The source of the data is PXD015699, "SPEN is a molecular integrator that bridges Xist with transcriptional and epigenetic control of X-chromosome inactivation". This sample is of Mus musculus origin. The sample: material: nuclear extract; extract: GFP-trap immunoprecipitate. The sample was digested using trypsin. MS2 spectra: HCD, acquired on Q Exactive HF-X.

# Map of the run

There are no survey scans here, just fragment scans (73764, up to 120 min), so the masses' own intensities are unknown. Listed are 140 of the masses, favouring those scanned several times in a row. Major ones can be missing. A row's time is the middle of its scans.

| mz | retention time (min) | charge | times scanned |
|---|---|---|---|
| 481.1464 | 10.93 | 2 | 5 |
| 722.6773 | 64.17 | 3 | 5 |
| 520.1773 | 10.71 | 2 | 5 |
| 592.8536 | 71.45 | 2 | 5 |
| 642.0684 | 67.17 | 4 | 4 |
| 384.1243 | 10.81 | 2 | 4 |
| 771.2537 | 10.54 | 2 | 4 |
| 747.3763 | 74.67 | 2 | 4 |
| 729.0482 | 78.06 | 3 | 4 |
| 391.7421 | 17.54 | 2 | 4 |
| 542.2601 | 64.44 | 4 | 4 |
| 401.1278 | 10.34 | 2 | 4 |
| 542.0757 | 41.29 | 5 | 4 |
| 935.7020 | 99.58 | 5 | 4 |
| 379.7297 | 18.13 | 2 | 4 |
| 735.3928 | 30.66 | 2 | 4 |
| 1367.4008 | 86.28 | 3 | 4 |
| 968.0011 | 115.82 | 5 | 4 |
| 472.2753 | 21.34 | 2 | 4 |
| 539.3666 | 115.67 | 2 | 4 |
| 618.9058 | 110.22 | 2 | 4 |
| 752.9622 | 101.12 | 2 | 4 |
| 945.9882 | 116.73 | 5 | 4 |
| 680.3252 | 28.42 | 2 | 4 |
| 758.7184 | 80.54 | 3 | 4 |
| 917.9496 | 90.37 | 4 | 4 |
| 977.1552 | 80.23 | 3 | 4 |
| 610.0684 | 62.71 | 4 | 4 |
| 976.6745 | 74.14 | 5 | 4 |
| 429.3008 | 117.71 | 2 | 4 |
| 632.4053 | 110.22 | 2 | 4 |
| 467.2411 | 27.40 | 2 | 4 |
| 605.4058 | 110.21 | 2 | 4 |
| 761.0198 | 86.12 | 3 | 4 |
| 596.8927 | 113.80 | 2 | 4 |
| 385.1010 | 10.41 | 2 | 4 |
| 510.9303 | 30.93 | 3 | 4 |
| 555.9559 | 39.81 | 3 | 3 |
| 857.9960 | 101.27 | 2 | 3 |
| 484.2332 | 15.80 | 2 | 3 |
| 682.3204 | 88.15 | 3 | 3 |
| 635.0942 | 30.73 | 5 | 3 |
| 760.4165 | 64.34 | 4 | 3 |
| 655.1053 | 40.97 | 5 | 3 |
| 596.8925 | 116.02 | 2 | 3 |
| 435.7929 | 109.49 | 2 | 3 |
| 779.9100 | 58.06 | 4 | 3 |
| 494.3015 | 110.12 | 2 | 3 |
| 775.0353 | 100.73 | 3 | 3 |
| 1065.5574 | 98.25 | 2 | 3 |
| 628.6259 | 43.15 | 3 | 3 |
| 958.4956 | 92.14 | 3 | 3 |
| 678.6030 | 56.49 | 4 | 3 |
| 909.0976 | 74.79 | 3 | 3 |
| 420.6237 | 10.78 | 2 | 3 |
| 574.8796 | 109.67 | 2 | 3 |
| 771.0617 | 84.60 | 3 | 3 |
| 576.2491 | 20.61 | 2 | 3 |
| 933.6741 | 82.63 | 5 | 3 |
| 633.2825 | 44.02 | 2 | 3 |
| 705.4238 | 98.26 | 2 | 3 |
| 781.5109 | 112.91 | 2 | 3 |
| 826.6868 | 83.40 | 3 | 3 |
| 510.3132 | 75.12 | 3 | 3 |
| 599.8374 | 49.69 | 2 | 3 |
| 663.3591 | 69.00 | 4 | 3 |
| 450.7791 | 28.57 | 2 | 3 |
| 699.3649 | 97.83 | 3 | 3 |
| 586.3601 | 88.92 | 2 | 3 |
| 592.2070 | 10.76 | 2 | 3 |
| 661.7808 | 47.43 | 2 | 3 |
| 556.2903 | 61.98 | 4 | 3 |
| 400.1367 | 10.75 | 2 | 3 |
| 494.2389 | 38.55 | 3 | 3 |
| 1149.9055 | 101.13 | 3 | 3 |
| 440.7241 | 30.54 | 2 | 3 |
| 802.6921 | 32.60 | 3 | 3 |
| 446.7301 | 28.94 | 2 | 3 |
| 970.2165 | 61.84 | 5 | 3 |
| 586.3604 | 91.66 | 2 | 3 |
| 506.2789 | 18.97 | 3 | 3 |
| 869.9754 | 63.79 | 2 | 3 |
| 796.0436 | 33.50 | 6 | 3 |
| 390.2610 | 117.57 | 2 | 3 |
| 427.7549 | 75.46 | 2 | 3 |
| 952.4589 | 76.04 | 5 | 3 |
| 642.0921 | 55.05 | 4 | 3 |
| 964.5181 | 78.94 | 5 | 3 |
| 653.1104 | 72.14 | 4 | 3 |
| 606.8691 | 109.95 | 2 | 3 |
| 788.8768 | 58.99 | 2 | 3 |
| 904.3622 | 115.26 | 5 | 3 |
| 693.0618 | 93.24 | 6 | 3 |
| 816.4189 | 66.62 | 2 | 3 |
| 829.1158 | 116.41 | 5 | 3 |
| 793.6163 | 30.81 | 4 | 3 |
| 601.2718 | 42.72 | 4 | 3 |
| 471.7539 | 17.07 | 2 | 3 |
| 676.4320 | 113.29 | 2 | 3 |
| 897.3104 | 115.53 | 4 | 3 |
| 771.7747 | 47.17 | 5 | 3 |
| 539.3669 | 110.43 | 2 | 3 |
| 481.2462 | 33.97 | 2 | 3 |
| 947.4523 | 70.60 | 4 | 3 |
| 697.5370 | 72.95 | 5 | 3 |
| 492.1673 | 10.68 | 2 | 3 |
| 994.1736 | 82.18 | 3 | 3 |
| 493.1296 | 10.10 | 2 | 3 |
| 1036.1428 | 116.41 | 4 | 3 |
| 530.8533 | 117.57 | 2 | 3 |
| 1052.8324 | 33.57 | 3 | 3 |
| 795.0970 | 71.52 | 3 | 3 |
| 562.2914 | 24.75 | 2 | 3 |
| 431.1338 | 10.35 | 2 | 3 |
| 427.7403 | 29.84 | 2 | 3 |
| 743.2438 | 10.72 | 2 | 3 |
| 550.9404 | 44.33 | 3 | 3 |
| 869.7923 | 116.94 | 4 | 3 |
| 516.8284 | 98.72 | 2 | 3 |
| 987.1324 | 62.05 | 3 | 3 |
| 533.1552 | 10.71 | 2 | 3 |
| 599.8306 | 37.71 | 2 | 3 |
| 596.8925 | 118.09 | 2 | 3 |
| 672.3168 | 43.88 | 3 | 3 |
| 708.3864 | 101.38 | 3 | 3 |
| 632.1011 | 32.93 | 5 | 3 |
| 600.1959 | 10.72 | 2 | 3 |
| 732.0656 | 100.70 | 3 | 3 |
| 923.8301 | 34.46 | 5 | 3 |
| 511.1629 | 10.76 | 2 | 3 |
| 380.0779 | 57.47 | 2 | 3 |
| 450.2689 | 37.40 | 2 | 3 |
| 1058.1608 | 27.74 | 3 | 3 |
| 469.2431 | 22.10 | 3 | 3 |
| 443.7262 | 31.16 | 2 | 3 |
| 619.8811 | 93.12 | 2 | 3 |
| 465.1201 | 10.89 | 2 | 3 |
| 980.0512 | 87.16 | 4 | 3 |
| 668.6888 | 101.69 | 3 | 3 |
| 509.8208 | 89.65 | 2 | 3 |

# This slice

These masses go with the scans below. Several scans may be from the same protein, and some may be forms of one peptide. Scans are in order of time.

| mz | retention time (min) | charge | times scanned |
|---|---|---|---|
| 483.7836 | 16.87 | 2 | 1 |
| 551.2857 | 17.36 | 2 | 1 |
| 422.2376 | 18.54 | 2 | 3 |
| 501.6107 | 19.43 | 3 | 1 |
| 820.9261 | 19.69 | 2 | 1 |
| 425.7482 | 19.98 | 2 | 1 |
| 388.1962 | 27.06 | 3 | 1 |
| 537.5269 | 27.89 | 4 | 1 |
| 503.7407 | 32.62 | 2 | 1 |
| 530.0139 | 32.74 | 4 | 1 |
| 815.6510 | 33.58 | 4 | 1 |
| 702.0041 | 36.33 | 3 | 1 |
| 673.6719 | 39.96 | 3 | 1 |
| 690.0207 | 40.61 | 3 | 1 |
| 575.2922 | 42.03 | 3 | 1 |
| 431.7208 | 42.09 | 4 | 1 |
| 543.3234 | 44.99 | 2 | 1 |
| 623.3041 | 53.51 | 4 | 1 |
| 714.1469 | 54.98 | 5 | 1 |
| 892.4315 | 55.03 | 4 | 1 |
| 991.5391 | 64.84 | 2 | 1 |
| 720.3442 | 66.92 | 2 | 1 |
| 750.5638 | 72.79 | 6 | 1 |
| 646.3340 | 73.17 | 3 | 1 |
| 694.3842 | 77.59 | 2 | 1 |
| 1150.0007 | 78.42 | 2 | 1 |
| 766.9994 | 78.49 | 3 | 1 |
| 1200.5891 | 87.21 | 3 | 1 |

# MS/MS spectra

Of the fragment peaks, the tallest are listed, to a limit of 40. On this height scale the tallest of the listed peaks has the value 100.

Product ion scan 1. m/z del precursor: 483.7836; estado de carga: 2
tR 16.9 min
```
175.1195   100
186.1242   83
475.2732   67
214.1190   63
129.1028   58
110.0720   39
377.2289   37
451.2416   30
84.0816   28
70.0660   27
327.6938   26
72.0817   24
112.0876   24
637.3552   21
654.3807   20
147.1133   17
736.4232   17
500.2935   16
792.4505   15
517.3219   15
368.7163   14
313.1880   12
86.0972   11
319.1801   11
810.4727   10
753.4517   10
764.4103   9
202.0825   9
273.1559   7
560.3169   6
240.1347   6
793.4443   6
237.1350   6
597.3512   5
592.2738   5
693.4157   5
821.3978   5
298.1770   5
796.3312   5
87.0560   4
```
Ranked matches:
1) NVVHSVRR (confidence 95%)
Identified fragments: 175.1195: y1 +R, 517.3219: y4 +SVR, 654.3807: y5 +H, 327.6938: y5^2+, 753.4517: y6 +V, 377.2289: y6^2+, 214.1190: b2 +NV, 313.1880: b3 +V, 792.4505: b7, 500.2935: y4-NH3, 637.3552: y5-NH3, 319.1801: y5-NH3^2+, 736.4232: y6-NH3, 368.7163: y6-NH3^2+, 87.0560: a1, 186.1242: a2, 475.2732: precursor-NH3^2+, 237.1350: int VH, 72.0817: imm(V), 110.0720: imm(H), 112.0876: imm(R-NH3)

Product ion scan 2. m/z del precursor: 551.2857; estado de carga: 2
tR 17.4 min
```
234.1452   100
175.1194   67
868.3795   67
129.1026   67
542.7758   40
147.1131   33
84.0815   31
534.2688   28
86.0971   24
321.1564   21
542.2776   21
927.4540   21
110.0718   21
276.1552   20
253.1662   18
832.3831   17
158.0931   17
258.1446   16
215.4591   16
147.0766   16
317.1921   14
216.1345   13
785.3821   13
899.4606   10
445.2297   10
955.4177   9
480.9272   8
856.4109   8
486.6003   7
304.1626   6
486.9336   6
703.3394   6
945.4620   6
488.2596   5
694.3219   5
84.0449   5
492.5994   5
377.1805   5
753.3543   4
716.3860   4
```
Ranked matches:
1) LREEQEAAR (confidence 99%)
Identified fragments: 175.1194: y1 +R, 317.1921: y3 +AA, 703.3394: y6 +EQE, 832.3831: y7 +E, 785.3821: b6, 856.4109: b7 +A, 927.4540: b8 +A, 158.0931: y1-NH3, 253.1662: b2-NH3, 899.4606: a8, 542.2776: precursor-H2O^2+, 542.7758: precursor-NH3^2+, 84.0449: imm(E-H2O), 86.0971: imm(L/I)

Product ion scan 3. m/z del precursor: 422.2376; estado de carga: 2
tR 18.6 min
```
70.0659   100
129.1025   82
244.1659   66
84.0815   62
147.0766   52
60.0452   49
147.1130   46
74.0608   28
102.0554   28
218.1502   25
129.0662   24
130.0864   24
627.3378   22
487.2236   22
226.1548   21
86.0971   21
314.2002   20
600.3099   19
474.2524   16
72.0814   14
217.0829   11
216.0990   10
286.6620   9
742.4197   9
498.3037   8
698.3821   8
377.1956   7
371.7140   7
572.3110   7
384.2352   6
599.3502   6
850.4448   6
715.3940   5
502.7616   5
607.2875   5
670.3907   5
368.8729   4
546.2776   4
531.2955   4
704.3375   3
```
Ranked matches:
1) TDNRLPK (confidence 99%)
Identified fragments: 147.1130: y1 +K, 244.1659: y2 +P, 314.2002: y5^2+ +NRL, 742.4197: y6 +D, 371.7140: y6^2+, 217.0829: b2 +TD, 487.2236: b4 +NR, 600.3099: b5 +L, 129.1025: y1-H2O, 130.0864: y1-NH3, 226.1548: y2-H2O, 74.0608: a1, 572.3110: a5, 384.2352: int NRL, 70.0659: imm(P), 84.0815: imm(K-NH3), 86.0971: imm(L/I)

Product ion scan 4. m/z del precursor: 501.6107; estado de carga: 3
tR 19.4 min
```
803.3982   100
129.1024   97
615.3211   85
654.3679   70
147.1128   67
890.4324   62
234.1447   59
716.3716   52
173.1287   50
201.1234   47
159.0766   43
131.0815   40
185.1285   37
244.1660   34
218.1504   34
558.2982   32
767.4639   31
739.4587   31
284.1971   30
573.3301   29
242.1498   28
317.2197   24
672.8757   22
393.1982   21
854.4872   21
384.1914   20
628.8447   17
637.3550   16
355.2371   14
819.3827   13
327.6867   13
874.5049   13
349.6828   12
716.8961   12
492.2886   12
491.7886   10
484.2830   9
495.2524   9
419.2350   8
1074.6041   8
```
Ranked matches:
1) ASAQASLASKDKTPK (confidence 99%)
Identified fragments: 147.1128: y1 +K, 244.1660: y2 +P, 874.5049: y8, 1074.6041: y10 +SL, 573.3301: y11^2+ +A, 637.3550: y12^2+ +Q, 672.8757: y13^2+ +A, 159.0766: b2 +AS, 129.1024: y1-H2O, 628.8447: y12-NH3^2+, 131.0815: a2

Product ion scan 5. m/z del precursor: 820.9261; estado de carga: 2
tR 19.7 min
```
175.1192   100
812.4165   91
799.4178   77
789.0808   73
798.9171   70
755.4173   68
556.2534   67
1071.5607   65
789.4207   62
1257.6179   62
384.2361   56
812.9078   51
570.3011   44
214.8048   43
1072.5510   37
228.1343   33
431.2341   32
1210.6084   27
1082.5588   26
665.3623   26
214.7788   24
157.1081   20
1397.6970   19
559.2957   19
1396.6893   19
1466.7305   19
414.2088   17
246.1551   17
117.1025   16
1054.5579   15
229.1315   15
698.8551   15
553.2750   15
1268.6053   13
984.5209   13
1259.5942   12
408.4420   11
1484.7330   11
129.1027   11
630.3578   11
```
Ranked matches:
1) VQRGESQTPVQGQAR (confidence 99%)
Identified fragments: 175.1192: y1 +R, 246.1551: y2 +A, 431.2341: y4 +GQ, 559.2957: y5 +Q, 755.4173: y7 +PV, 984.5209: y9 +QT, 1071.5607: y10 +S, 1257.6179: y12 +GE, 228.1343: b2 +VQ, 384.2361: b3 +R, 570.3011: b5 +GE, 1082.5588: b10, 1210.6084: b11 +Q, 1466.7305: b14 +GQA, 157.1081: y1-H2O, 229.1315: y2-NH3, 414.2088: y4-NH3, 1396.6893: y13-NH3, 698.8551: y13-NH3^2+, 553.2750: b5-NH3, 1054.5579: a10, 812.4165: precursor-NH3^2+, 1397.6970: y13-NH3 isotope

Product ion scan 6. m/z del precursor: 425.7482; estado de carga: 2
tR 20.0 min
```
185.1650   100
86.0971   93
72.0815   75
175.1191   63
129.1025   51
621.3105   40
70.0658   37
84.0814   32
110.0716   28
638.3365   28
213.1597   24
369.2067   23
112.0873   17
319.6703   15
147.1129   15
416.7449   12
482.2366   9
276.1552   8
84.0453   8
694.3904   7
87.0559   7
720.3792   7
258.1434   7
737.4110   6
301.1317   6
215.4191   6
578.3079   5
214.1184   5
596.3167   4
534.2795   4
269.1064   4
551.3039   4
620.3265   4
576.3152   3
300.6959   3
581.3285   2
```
Ranked matches:
1) LVSGYRR (confidence 90%)
Identified fragments: 175.1191: y1 +R, 551.3039: y4 +GYR, 276.1552: y4^2+, 638.3365: y5 +S, 319.6703: y5^2+, 737.4110: y6 +V, 369.2067: y6^2+, 213.1597: b2 +LV, 534.2795: y4-NH3, 620.3265: y5-H2O, 621.3105: y5-NH3, 720.3792: y6-NH3, 185.1650: a2, 416.7449: precursor-H2O^2+, 72.0815: imm(V), 86.0971: imm(L/I), 112.0873: imm(R-NH3)

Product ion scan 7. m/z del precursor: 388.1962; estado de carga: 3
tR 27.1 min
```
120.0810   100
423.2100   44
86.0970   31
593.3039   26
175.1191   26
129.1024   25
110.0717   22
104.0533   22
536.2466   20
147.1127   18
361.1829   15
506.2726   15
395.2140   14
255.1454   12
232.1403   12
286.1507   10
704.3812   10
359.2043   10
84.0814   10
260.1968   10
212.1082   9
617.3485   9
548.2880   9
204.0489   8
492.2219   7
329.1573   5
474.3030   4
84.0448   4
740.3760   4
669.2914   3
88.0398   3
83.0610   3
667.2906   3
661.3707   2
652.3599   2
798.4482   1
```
Ranked matches:
1) REHFSFSPR (confidence 99%)
Identified fragments: 175.1191: y1 +R, 359.2043: y3 +SP, 506.2726: y4 +F, 593.3039: y5 +S, 740.3760: y6 +F, 286.1507: b2 +RE, 423.2100: b3 +H, 212.1082: b3^2+, 329.1573: b5^2+ +FS, 255.1454: y2-NH3, 395.2140: a3, 84.0448: imm(E-H2O), 110.0717: imm(H), 120.0810: imm(F)
Likely also present: RTYDMMEGR, 3+, precursor 386.84. Ions: 232.1403: y2, 361.1829: y3, 492.2219: y4, 536.2466: b4, 667.2906: b5

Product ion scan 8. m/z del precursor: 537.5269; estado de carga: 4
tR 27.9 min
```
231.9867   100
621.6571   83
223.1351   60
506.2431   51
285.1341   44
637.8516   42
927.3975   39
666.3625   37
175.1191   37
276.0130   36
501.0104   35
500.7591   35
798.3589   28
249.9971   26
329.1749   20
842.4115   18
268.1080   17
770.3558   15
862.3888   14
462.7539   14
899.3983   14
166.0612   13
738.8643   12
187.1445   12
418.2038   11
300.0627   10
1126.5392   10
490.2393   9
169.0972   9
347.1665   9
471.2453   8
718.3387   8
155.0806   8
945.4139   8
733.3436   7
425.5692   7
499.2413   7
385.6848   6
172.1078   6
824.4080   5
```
Ranked matches:
1) FHNQLRDSQPPAVPDNRR (confidence 90%)
Identified fragments: 175.1191: y1 +R, 223.1351: y3^2+ +NR, 329.1749: y5^2+ +PD, 462.7539: y8^2+ +PAV, 621.6571: y16^3+, 500.7591: y17^4+ +H, 285.1341: b2 +FH, 1126.5392: b9, 501.0104: y17^4+ isotope

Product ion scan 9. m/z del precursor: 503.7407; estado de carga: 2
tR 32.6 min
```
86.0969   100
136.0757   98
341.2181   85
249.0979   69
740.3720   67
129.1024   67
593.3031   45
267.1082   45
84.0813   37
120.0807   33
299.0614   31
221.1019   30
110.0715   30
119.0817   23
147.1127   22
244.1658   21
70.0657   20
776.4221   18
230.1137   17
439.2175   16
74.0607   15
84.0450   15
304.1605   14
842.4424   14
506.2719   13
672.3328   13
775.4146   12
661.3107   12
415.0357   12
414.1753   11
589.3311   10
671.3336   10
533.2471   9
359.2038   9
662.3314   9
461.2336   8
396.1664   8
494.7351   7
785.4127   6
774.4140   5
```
Relative to scan 7, this peptide measures about 156.10 Da lighter. Shared peaks include scan 7's y3, y4, y5 and y6. Shifted by that mass: that scan's b3 to 267.1082 (b2 here).
Ranked matches:
1) EHFSFSPR (confidence 99%)
Identified fragments: 359.2038: y3 +SPR, 506.2719: y4 +F, 593.3031: y5 +S, 740.3720: y6 +F, 439.2175: y7^2+ +H, 267.1082: b2 +EH, 414.1753: b3 +F, 249.0979: b2-H2O, 396.1664: b3-H2O, 494.7351: precursor-H2O^2+, 70.0657: imm(P), 84.0450: imm(E-H2O), 110.0715: imm(H), 120.0807: imm(F)

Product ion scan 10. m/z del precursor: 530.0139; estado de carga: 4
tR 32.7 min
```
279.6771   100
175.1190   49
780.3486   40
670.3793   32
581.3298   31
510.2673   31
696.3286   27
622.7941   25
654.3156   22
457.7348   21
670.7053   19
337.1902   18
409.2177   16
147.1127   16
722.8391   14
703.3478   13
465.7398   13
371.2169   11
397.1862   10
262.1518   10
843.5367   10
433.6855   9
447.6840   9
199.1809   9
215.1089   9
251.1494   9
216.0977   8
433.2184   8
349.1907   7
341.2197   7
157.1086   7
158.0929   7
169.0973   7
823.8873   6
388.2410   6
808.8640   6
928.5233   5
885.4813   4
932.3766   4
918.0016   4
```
Ranked matches:
1) RTGRPEVMMEGAEDGLGRR (confidence 99%)
Identified fragments: 175.1190: y1 +R, 388.2410: y3 +GR, 279.6771: y5^2+ +GL, 337.1902: y6^2+ +D, 465.7398: y9^2+ +GAE, 823.8873: y15^2+, 654.3156: y18^3+ +TGR, 158.0929: b3^2+ +RTG, 349.1907: b6^2+ +RPE, 622.7941: b11^2+, 722.8391: b13^2+ +AE, 780.3486: b14^2+ +D, 808.8640: b15^2+ +G, 157.1086: y1-H2O, 371.2169: y3-NH3

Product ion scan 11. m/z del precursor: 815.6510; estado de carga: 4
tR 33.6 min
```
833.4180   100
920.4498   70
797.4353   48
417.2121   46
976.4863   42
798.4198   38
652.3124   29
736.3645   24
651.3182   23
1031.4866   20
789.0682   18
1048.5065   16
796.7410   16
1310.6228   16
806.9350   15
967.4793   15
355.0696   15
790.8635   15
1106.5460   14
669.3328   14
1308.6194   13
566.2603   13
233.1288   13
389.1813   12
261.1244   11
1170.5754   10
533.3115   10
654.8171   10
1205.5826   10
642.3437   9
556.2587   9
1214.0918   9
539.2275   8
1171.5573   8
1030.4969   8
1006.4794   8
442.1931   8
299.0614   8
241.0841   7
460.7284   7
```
Ranked matches:
1) AATSEPHPRPEHPKESSLPYQSPGLSNSMK (confidence 60%)
Identified fragments: 566.2603: y5, 736.3645: y7 +GL, 833.4180: y8 +P, 417.2121: y8^2+, 920.4498: y9 +S, 460.7284: y9^2+, 1048.5065: y10 +Q, 1308.6194: y12 +PY, 654.8171: y12^2+, 1310.6228: b12, 976.4863: b18^2+, 651.3182: b18^3+, 1106.5460: b20^2+ +PY, 1170.5754: b21^2+ +Q, 1214.0918: b22^2+ +S, 261.1244: y2-NH3, 1030.4969: y10-H2O, 1031.4866: y10-NH3, 442.1931: b5-H2O, 967.4793: b18-H2O^2+, 1205.5826: b22-NH3^2+, 389.1813: int PYQ, 642.3437: int PKESSL

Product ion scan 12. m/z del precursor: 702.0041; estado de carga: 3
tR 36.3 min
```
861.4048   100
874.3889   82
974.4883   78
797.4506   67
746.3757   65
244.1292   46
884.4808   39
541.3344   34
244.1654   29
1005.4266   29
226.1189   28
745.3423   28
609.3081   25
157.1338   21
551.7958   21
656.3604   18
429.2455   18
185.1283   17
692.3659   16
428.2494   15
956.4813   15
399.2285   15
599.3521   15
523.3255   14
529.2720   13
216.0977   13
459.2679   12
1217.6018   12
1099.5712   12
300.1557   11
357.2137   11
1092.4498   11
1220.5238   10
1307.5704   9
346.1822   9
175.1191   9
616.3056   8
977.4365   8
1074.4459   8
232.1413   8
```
Ranked matches:
1) RLSGDSEEMSQSPTGLGQPK (confidence 99%)
Identified fragments: 244.1654: y2 +PK, 429.2455: y4 +GQ, 599.3521: y6 +GL, 797.4506: y8 +PT, 399.2285: y8^2+, 884.4808: y9 +S, 1099.5712: y11 +SQ, 529.2720: b5, 616.3056: b6 +S, 745.3423: b7 +E, 874.3889: b8 +E, 1005.4266: b9 +M, 1092.4498: b10 +S, 1220.5238: b11 +Q, 1074.4459: b10-H2O, 977.4365: a9
Likely also present: ALDKLDGTEINGR, 2+, precursor 701.37. Ions: 175.1191: y1, 185.1283: b2, 232.1413: y2, 300.1557: b3, 346.1822: y3, 428.2494: b4, 459.2679: y4, 541.3344: b5, 656.3604: b6, 746.3757: y7, 861.4048: y8, 974.4883: y9

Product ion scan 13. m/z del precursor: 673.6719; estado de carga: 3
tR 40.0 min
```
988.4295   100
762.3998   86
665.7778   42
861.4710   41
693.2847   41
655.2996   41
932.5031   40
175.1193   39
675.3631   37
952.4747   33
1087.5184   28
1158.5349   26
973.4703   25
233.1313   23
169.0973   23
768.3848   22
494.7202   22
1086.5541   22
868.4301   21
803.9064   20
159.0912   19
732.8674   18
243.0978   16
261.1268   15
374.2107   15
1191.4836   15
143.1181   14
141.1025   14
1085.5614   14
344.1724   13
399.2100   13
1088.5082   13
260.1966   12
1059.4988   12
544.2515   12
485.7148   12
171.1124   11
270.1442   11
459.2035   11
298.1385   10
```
Ranked matches:
1) ADREETTGGAVAVSGSGDVLK (confidence 90%)
Identified fragments: 260.1966: y2 +LK, 675.3631: y7, 762.3998: y8 +S, 861.4710: y9 +V, 932.5031: y10 +A, 459.2035: b9^2+, 988.4295: b10 +A, 494.7202: b10^2+, 544.2515: b11^2+ +V, 1158.5349: b12 +A, 485.7148: b10-H2O^2+, 143.1181: int AV-CO, 171.1124: int AV

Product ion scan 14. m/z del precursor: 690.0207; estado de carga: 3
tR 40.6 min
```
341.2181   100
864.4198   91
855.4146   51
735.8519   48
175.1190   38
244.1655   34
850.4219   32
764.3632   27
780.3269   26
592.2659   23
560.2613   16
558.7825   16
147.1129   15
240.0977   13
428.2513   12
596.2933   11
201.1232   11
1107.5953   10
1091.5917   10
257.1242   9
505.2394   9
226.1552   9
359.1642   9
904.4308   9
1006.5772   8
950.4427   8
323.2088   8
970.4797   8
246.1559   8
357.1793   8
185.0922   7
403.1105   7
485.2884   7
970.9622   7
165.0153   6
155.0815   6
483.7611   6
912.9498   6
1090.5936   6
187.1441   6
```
Ranked matches:
1) SRDSPAVPRYPEDGLSPPK (confidence 99%)
Identified fragments: 147.1129: y1 +K, 244.1655: y2 +P, 341.2181: y3 +P, 428.2513: y4 +S, 359.1642: b3 +SRD, 357.1793: b7^2+, 483.7611: b9^2+ +PR, 735.8519: b13^2+, 764.3632: b14^2+ +G, 864.4198: b16^2+ +LS, 912.9498: b17^2+ +P, 226.1552: y2-H2O, 323.2088: y3-H2O, 855.4146: b16-H2O^2+, 904.4308: b17-NH3^2+, 185.0922: int SP, 201.1232: int LS

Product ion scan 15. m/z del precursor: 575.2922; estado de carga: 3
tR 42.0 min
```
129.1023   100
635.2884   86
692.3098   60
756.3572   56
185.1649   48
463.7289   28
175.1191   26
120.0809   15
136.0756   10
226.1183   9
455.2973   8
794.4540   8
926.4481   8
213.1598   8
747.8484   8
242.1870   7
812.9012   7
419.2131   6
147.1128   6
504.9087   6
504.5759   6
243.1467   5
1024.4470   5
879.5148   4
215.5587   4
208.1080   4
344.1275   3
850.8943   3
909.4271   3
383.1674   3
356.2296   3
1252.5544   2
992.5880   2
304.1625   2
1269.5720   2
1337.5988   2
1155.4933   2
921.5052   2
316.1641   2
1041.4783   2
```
Ranked matches:
1) VIKNPMDFSTMRER (confidence 99%)
Identified fragments: 175.1191: y1 +R, 304.1625: y2 +E, 926.4481: y7, 463.7289: y7^2+, 1041.4783: y8 +D, 1269.5720: y10 +PM, 635.2884: y10^2+, 692.3098: y11^2+ +N, 756.3572: y12^2+ +K, 504.5759: y12^3+, 812.9012: y13^2+ +I, 213.1598: b2 +VI, 455.2973: b4 +KN, 909.4271: y7-NH3, 1024.4470: y8-NH3, 1155.4933: y9-NH3, 1252.5544: y10-NH3, 747.8484: y12-NH3^2+, 185.1649: a2, 242.1870: int IK, 243.1467: int KN, 344.1275: int PMD, 356.2296: int IKN, 120.0809: imm(F), 504.9087: y12^3+ isotope

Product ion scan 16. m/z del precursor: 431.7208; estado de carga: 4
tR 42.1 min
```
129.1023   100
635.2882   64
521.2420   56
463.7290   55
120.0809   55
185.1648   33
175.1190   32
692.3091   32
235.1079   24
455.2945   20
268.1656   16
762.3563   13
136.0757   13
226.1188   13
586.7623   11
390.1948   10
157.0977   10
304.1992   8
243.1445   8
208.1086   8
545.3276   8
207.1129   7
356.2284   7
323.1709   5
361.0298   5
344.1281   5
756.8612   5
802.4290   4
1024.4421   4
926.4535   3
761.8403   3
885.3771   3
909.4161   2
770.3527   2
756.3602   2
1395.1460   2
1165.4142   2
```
The same neutral mass as scan 15, at another charge and at about the same time. Recurring here: that scan's b4, y1, y7, y7^2+, y10^2+, y11^2+ and y12^2+.
Ranked matches:
1) VIKNPMDFSTMRER (confidence 99%)
Identified fragments: 175.1190: y1 +R, 390.1948: y6^2+, 926.4535: y7 +F, 463.7290: y7^2+, 521.2420: y8^2+ +D, 586.7623: y9^2+ +M, 635.2882: y10^2+ +P, 692.3091: y11^2+ +N, 756.3602: y12^2+ +K, 455.2945: b4, 762.3563: y6-NH3, 909.4161: y7-NH3, 1024.4421: y8-NH3, 268.1656: b5-NH3^2+, 185.1648: a2, 207.1129: int FS-CO, 235.1079: int FS, 243.1445: int KN, 344.1281: int PMD, 356.2284: int IKN, 120.0809: imm(F)

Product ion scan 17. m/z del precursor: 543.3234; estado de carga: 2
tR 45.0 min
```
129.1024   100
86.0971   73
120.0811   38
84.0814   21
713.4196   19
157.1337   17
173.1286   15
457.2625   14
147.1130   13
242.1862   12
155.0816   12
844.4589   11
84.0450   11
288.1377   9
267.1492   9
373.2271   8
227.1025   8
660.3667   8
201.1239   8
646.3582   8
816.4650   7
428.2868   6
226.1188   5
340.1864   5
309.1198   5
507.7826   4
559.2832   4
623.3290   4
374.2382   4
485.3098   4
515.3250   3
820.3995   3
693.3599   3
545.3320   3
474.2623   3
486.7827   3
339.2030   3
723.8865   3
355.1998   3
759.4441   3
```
Ranked matches:
1) IKMPELLNK (confidence 99%)
Identified fragments: 147.1130: y1 +K, 374.2382: y3 +LN, 713.4196: y6 +PEL, 844.4589: y7 +M, 486.7827: y8^2+ +K, 242.1862: b2 +IK, 373.2271: b3 +M, 129.1024: y1-H2O, 340.1864: int PEL, 84.0450: imm(E-H2O), 84.0814: imm(K-NH3), 86.0971: imm(L/I)
Likely also present: GNPGIMSPLAK, 2+, precursor 542.79. Ions: 428.2868: y4, 646.3582: y6, 759.4441: y7, 816.4650: y8

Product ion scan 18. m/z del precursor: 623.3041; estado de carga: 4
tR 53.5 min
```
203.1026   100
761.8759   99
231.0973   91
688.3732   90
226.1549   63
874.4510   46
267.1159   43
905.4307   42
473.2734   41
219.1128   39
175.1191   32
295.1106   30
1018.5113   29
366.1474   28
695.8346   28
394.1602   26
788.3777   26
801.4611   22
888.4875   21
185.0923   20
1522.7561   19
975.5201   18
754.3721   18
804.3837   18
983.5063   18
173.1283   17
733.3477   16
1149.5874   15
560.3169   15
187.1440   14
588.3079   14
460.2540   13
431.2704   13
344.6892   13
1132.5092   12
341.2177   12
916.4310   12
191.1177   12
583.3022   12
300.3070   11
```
Ranked matches:
1) TEYMAFPKPFESSSSLGAEKQR (confidence 99%)
Identified fragments: 175.1191: y1 +R, 431.2704: y3 +KQ, 560.3169: y4 +E, 688.3732: y6 +GA, 344.6892: y6^2+, 801.4611: y7 +L, 888.4875: y8 +S, 975.5201: y9 +S, 1149.5874: y11 +SS, 1522.7561: y14 +PFE, 761.8759: y14^2+, 874.4510: y16^2+ +PK, 583.3022: y16^3+, 983.5063: y18^2+ +AF, 231.0973: b2 +TE, 394.1602: b3 +Y, 203.1026: a2, 191.1177: int AF-CO, 219.1128: int AF, 226.1549: int PK, 267.1159: int YM-CO, 295.1106: int YM, 366.1474: int YMA

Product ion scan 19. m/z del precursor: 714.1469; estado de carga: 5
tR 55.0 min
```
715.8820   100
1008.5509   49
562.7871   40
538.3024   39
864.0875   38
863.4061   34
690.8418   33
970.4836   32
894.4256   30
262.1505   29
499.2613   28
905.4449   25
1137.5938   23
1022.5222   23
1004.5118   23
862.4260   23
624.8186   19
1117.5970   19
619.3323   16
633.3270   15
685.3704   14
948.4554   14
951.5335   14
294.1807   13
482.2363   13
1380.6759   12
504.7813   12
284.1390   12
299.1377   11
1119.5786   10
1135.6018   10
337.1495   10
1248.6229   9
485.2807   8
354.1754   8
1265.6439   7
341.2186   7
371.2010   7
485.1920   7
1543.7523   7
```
Ranked matches:
1) NQKQPEEEAENTKTPWLYDQEGGVEKPFFK (confidence 90%)
Identified fragments: 294.1807: y2 +FK, 538.3024: y4 +PF, 951.5335: y8, 1008.5509: y9 +G, 504.7813: y9^2+, 1137.5938: y10 +E, 1265.6439: y11 +Q, 633.3270: y11^2+, 1380.6759: y12 +D, 690.8418: y12^2+, 1543.7523: y13 +Y, 970.4836: y16^2+ +PWL, 371.2010: b3 +NQK, 499.2613: b4 +Q, 1119.5786: y10-H2O, 1248.6229: y11-NH3, 624.8186: y11-NH3^2+, 354.1754: b3-NH3, 482.2363: b4-NH3, 284.1390: int PW

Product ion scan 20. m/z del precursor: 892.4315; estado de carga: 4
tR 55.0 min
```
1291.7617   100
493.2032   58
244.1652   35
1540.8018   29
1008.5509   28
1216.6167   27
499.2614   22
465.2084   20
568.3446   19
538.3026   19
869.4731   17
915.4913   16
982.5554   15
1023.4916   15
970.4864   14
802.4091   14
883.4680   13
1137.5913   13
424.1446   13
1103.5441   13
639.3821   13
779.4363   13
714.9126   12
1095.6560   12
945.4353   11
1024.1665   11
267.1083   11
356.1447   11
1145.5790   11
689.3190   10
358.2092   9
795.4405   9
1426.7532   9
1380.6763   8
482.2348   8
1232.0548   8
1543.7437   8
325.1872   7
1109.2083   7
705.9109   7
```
The same neutral mass as scan 19, in a different charge state and at about the same time. Shared peaks include scan 19's b4, y4, y9, y10, y12, y13 and y16^2+.
Ranked matches:
1) NQKQPEEEAENTKTPWLYDQEGGVEKPFFK (confidence 90%)
Identified fragments: 538.3026: y4, 795.4405: y6 +EK, 1008.5509: y9 +GGV, 1137.5913: y10 +E, 1380.6763: y12 +DQ, 1543.7437: y13 +Y, 970.4864: y16^2+ +PWL, 1023.4916: y26^3+, 499.2614: b4, 325.1872: y5-NH3^2+, 482.2348: b4-NH3, 356.1447: int PEE

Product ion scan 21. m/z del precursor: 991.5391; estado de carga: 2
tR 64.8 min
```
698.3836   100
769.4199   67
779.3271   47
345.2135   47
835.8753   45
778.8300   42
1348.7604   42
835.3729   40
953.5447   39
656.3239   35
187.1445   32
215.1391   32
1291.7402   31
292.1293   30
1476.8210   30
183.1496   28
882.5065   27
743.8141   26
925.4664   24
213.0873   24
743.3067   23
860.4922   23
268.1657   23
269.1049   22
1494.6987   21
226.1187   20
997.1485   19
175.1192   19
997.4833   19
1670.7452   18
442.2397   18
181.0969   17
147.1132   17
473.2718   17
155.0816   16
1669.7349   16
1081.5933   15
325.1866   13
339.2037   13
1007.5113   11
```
Ranked matches:
1) TLYQGAGPLQAIAPQGAPTK (confidence 99%)
Identified fragments: 147.1132: y1 +K, 345.2135: y3 +PT, 473.2718: y5 +GA, 698.3836: y7 +PQ, 769.4199: y8 +A, 882.5065: y9 +I, 953.5447: y10 +A, 1081.5933: y11 +Q, 1291.7402: y13 +PL, 1348.7604: y14 +G, 1476.8210: y16 +GA, 215.1391: b2 +TL, 187.1445: a2, 155.0816: int GP, 226.1187: int PQ, 268.1657: int GPL, 292.1293: int YQ, 339.2037: int PLQ

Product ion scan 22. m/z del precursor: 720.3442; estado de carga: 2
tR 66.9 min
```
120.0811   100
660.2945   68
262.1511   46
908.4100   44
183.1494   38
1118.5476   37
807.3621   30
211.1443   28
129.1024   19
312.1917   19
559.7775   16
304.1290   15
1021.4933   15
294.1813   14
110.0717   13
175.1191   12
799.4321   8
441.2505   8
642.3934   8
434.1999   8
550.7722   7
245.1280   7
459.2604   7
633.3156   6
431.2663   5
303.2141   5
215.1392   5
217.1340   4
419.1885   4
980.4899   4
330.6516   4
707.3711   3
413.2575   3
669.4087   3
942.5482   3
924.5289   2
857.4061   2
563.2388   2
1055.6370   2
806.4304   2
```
Ranked matches:
1) SSFPLTFPEGDSR (confidence 99%)
Identified fragments: 175.1191: y1 +R, 262.1511: y2 +S, 434.1999: y4 +GD, 563.2388: y5 +E, 660.2945: y6 +P, 330.6516: y6^2+, 807.3621: y7 +F, 908.4100: y8 +T, 1021.4933: y9 +L, 1118.5476: y10 +P, 559.7775: y10^2+, 419.1885: b4, 550.7722: y10-H2O^2+, 304.1290: b3-H2O, 183.1494: int PL-CO, 211.1443: int PL, 215.1392: int LT, 217.1340: int FP-CO, 245.1280: int FP, 294.1813: int PLT-H2O, 312.1917: int PLT, 459.2604: int FPLT, 120.0811: imm(F)

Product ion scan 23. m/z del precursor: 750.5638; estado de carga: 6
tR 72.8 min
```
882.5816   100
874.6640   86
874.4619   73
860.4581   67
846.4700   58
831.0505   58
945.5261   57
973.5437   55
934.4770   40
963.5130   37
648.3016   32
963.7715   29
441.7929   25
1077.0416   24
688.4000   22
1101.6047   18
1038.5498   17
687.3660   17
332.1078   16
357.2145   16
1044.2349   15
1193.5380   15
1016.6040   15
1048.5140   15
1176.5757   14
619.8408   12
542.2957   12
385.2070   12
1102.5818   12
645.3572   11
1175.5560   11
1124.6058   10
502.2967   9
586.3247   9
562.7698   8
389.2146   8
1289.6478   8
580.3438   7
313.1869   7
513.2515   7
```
Ranked matches:
1) MSMAEVASHGKPLLSAEREQLRLELQQLNHQISQQTQLR (confidence 60%)
Identified fragments: 645.3572: y5, 860.4581: y7 +SQ, 973.5437: y8 +I, 1101.6047: y9 +Q, 619.8408: y10^2+ +H, 963.5130: y23^3+, 1077.0416: b20^2+, 542.2957: y9-H2O^2+, 332.1078: b3-H2O

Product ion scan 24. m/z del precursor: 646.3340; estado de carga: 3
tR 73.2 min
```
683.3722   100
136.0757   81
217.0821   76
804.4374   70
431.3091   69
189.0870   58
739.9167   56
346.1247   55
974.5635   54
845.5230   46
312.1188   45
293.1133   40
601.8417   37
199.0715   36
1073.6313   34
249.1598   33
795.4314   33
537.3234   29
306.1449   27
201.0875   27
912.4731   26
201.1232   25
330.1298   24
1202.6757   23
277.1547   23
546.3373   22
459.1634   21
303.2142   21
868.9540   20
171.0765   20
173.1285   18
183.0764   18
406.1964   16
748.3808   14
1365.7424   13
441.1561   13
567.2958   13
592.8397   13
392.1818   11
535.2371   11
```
Ranked matches:
1) [Acetyl]-ASEELYEVESIVDKRK (confidence 99%)
Identified fragments: 303.2142: y2 +RK, 431.3091: y3 +K, 546.3373: y4 +D, 845.5230: y7 +SIV, 974.5635: y8 +E, 1073.6313: y9 +V, 537.3234: y9^2+, 1202.6757: y10 +E, 601.8417: y10^2+, 1365.7424: y11 +Y, 683.3722: y11^2+, 739.9167: y12^2+ +L, 804.4374: y13^2+ +E, 868.9540: y14^2+ +E, 912.4731: y15^2+ +S, 201.0875: b2 +[Acetyl]-AS, 330.1298: b3 +E, 592.8397: y10-H2O^2+, 795.4314: y13-H2O^2+, 183.0764: b2-H2O, 312.1188: b3-H2O, 173.1285: int SI-CO, 189.0870: int SE-CO, 199.0715: int SE-H2O, 201.1232: int SI, 217.0821: int SE, 249.1598: int LY-CO, 277.1547: int LY, 293.1133: int YE, 346.1247: int SEE, 392.1818: int YEV, 406.1964: int ELY, 535.2371: int EELY, 136.0757: imm(Y)

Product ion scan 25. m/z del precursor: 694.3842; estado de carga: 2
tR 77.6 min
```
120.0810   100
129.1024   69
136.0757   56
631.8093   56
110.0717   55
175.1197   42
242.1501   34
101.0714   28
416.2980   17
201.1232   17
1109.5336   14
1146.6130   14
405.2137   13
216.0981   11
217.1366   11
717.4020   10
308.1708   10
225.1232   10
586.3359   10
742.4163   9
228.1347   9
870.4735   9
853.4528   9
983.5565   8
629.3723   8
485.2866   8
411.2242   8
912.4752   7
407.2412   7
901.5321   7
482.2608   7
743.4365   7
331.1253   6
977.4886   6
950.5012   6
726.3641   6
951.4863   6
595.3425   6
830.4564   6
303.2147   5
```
Ranked matches:
1) IQYLQFLAYTK (confidence 99%)
Identified fragments: 411.2242: y3 +YTK, 482.2608: y4 +A, 595.3425: y5 +L, 742.4163: y6 +F, 870.4735: y7 +Q, 983.5565: y8 +L, 1146.6130: y9 +Y, 242.1501: b2 +IQ, 405.2137: b3 +Y, 129.1024: y1-H2O, 853.4528: y7-NH3, 225.1232: b2-NH3, 101.0714: imm(Q), 120.0810: imm(F), 136.0757: imm(Y)

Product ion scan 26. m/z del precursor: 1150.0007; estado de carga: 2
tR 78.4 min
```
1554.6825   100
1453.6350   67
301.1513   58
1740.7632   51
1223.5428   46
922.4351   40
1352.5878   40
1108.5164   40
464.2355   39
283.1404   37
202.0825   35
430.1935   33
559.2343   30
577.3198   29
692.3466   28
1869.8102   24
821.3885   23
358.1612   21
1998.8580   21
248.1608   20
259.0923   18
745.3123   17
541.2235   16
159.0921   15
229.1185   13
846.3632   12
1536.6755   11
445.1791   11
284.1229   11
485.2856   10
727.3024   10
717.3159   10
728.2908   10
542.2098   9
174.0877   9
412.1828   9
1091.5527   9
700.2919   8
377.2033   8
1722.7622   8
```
Ranked matches:
1) NSVEEWTTEDWTEDLSETK (confidence 99%)
Identified fragments: 248.1608: y2 +TK, 377.2033: y3 +E, 464.2355: y4 +S, 577.3198: y5 +L, 692.3466: y6 +D, 821.3885: y7 +E, 922.4351: y8 +T, 1108.5164: y9 +W, 1223.5428: y10 +D, 1352.5878: y11 +E, 1453.6350: y12 +T, 1554.6825: y13 +T, 1740.7632: y14 +W, 1869.8102: y15 +E, 1998.8580: y16 +E, 202.0825: b2 +NS, 301.1513: b3 +V, 430.1935: b4 +E, 559.2343: b5 +E, 745.3123: b6 +W, 846.3632: b7 +T, 1536.6755: y13-H2O, 1722.7622: y14-H2O, 283.1404: b3-H2O, 284.1229: b3-NH3, 412.1828: b4-H2O, 541.2235: b5-H2O, 542.2098: b5-NH3, 727.3024: b6-H2O, 728.2908: b6-NH3, 174.0877: a2, 717.3159: a6, 229.1185: int VE, 259.0923: int EE, 358.1612: int VEE, 159.0921: imm(W)

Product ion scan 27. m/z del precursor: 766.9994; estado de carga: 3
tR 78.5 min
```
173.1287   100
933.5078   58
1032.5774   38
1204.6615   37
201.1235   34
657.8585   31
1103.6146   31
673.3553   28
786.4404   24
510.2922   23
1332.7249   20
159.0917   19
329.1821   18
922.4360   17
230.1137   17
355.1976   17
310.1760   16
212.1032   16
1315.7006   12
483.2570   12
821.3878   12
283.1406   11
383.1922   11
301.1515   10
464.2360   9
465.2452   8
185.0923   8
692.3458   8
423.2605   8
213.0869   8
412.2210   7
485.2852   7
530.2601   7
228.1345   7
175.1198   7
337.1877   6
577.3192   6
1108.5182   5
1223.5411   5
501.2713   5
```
Same neutral mass as scan 26, at another charge and at about the same time. Shared peaks include that scan's b3, y4, y5, y6, y7, y8, y9 and y10.
Ranked matches:
1) NSVEEWTTEDWTEDLSETK (confidence 90%)
Identified fragments: 464.2360: y4, 577.3192: y5 +L, 692.3458: y6 +D, 821.3878: y7 +E, 922.4360: y8 +T, 1108.5182: y9 +W, 1223.5411: y10 +D, 301.1515: b3 +NSV, 283.1406: b3-H2O, 159.0917: imm(W)
Likely also present: TVQTAVFLYSLYK, 2+, precursor 766.92. Ions: 201.1235: b2, 310.1760: y2, 329.1821: b3, 423.2605: y3, 510.2922: y4, 673.3553: y5, 786.4404: y6, 933.5078: y7, 1032.5774: y8, 1103.6146: y9, 1204.6615: y10, 1332.7249: y11

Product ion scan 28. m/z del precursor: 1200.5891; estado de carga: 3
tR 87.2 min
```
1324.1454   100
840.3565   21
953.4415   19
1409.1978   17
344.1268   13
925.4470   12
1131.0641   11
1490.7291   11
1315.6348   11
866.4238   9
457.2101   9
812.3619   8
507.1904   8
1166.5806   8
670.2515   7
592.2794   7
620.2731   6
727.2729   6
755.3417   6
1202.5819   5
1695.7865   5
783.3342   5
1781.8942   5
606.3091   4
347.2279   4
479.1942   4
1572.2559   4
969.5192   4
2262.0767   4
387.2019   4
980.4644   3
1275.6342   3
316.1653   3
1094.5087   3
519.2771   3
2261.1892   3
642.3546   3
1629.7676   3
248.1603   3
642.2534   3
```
Ranked matches:
1) LPMDYYGIPFAAPTALASRDGNLANNPYSGDVTK (confidence 90%)
Identified fragments: 248.1603: y2 +TK, 347.2279: y3 +V, 519.2771: y5 +GD, 606.3091: y6 +S, 866.4238: y8 +PY, 980.4644: y9 +N, 1094.5087: y10 +N, 1131.0641: y22^2+, 1166.5806: y23^2+ +A, 1275.6342: y25^2+ +FA, 1324.1454: y26^2+ +P, 1409.1978: y28^2+ +GI, 1490.7291: y29^2+ +Y, 1572.2559: y30^2+ +Y, 1629.7676: y31^2+ +D, 457.2101: b4, 620.2731: b5 +Y, 783.3342: b6 +Y, 840.3565: b7 +G, 953.4415: b8 +I, 1315.6348: y26-NH3^2+, 592.2794: a5, 755.3417: a6, 812.3619: a7, 925.4470: a8, 316.1653: int PFA, 344.1268: int PMD, 387.2019: int PFAA, 507.1904: int PMDY, 670.2515: int PMDYY, 727.2729: int PMDYYG

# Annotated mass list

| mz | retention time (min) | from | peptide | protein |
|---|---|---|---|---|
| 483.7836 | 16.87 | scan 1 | NVVHSVRR | Baz2a |
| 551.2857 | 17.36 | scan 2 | LREEQEAAR | Dot1l |
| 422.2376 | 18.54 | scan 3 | TDNRLPK | Baz2a |
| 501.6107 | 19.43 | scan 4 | ASAQASLASKDKTPK | Pcm1 |
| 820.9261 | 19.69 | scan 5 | VQRGESQTPVQGQAR | Baz2a |
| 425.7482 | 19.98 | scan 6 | LVSGYRR | Baz2a |
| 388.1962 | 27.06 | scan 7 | REHFSFSPR | Baz2a |
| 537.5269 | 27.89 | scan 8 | FHNQLRDSQPPAVPDNRR | Pcm1 |
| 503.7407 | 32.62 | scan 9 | EHFSFSPR | Baz2a |
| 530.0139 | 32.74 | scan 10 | RTGRPEVMMEGAEDGLGRR | Baz2a |
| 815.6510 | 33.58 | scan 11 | AATSEPHPRPEHPKESSLPYQSPGLSNSMK (uncertain) | Dot1l, if the peptide is right |
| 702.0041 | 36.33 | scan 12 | RLSGDSEEMSQSPTGLGQPK | Baz2a |
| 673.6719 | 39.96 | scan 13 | ADREETTGGAVAVSGSGDVLK | Baz2a |
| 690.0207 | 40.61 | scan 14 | SRDSPAVPRYPEDGLSPPK | Baz2a |
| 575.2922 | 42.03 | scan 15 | VIKNPMDFSTMRER | Baz2a |
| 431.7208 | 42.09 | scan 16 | VIKNPMDFSTMRER | Baz2a |
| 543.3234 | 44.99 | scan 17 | IKMPELLNK | Baz2a |
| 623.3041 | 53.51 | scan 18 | TEYMAFPKPFESSSSLGAEKQR | Pcm1 |
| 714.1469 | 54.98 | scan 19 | NQKQPEEEAENTKTPWLYDQEGGVEKPFFK | Pcm1 |
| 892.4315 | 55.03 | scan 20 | NQKQPEEEAENTKTPWLYDQEGGVEKPFFK | Pcm1 |
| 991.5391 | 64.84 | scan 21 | TLYQGAGPLQAIAPQGAPTK | Rc3h1 |
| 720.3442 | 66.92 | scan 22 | SSFPLTFPEGDSR | Baz2a |
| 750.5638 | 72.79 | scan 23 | MSMAEVASHGKPLLSAEREQLRLELQQLNHQISQQTQLR (uncertain) | Rc3h1, if the peptide is right |
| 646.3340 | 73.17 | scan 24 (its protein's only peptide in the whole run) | [Acetyl]-ASEELYEVESIVDKRK | Cdyl (rests on one peptide) |
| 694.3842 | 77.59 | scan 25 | IQYLQFLAYTK | Dot1l |
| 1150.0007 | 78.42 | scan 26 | NSVEEWTTEDWTEDLSETK | Ubap2 |
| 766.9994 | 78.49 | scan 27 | NSVEEWTTEDWTEDLSETK | Ubap2 |
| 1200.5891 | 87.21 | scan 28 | LPMDYYGIPFAAPTALASRDGNLANNPYSGDVTK | Ubap2 |

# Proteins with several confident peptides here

- Scans 1, 3, 5, 6, 7, 9, 10, 12, 13, 14, 15, 16, 17 and 22: 13 peptides of Bromodomain adjacent to zinc finger domain protein 2A (Baz2a, Q91YE5). These scans cover residues 515-535, 592-607, 671-686, 713-727, 1014-1032, 1372-1391, 1733-1745, 1752-1770 and 1810-1830 of its 1889 residues.
- Scans 2 and 25: 2 peptides of Histone-lysine N-methyltransferase, H3 lysine-79 specific (Dot1l, H9LAN6). These scans cover residues 334-342 and 491-501 of its 1736 residues. Scan 11 may belong here too.
- Scans 4, 8, 18, 19 and 20: 4 peptides of Pericentriolar material 1 protein (Pcm1, Q9R0L6). These scans cover residues 349-366, 1171-1222 and 1279-1293 of its 2025 residues.
- Scans 26, 27 and 28: 2 peptides of Ubiquitin-associated protein 2 (Ubap2, Q91VX2). These scans cover residues 253-271 and 849-882 of its 1132 residues.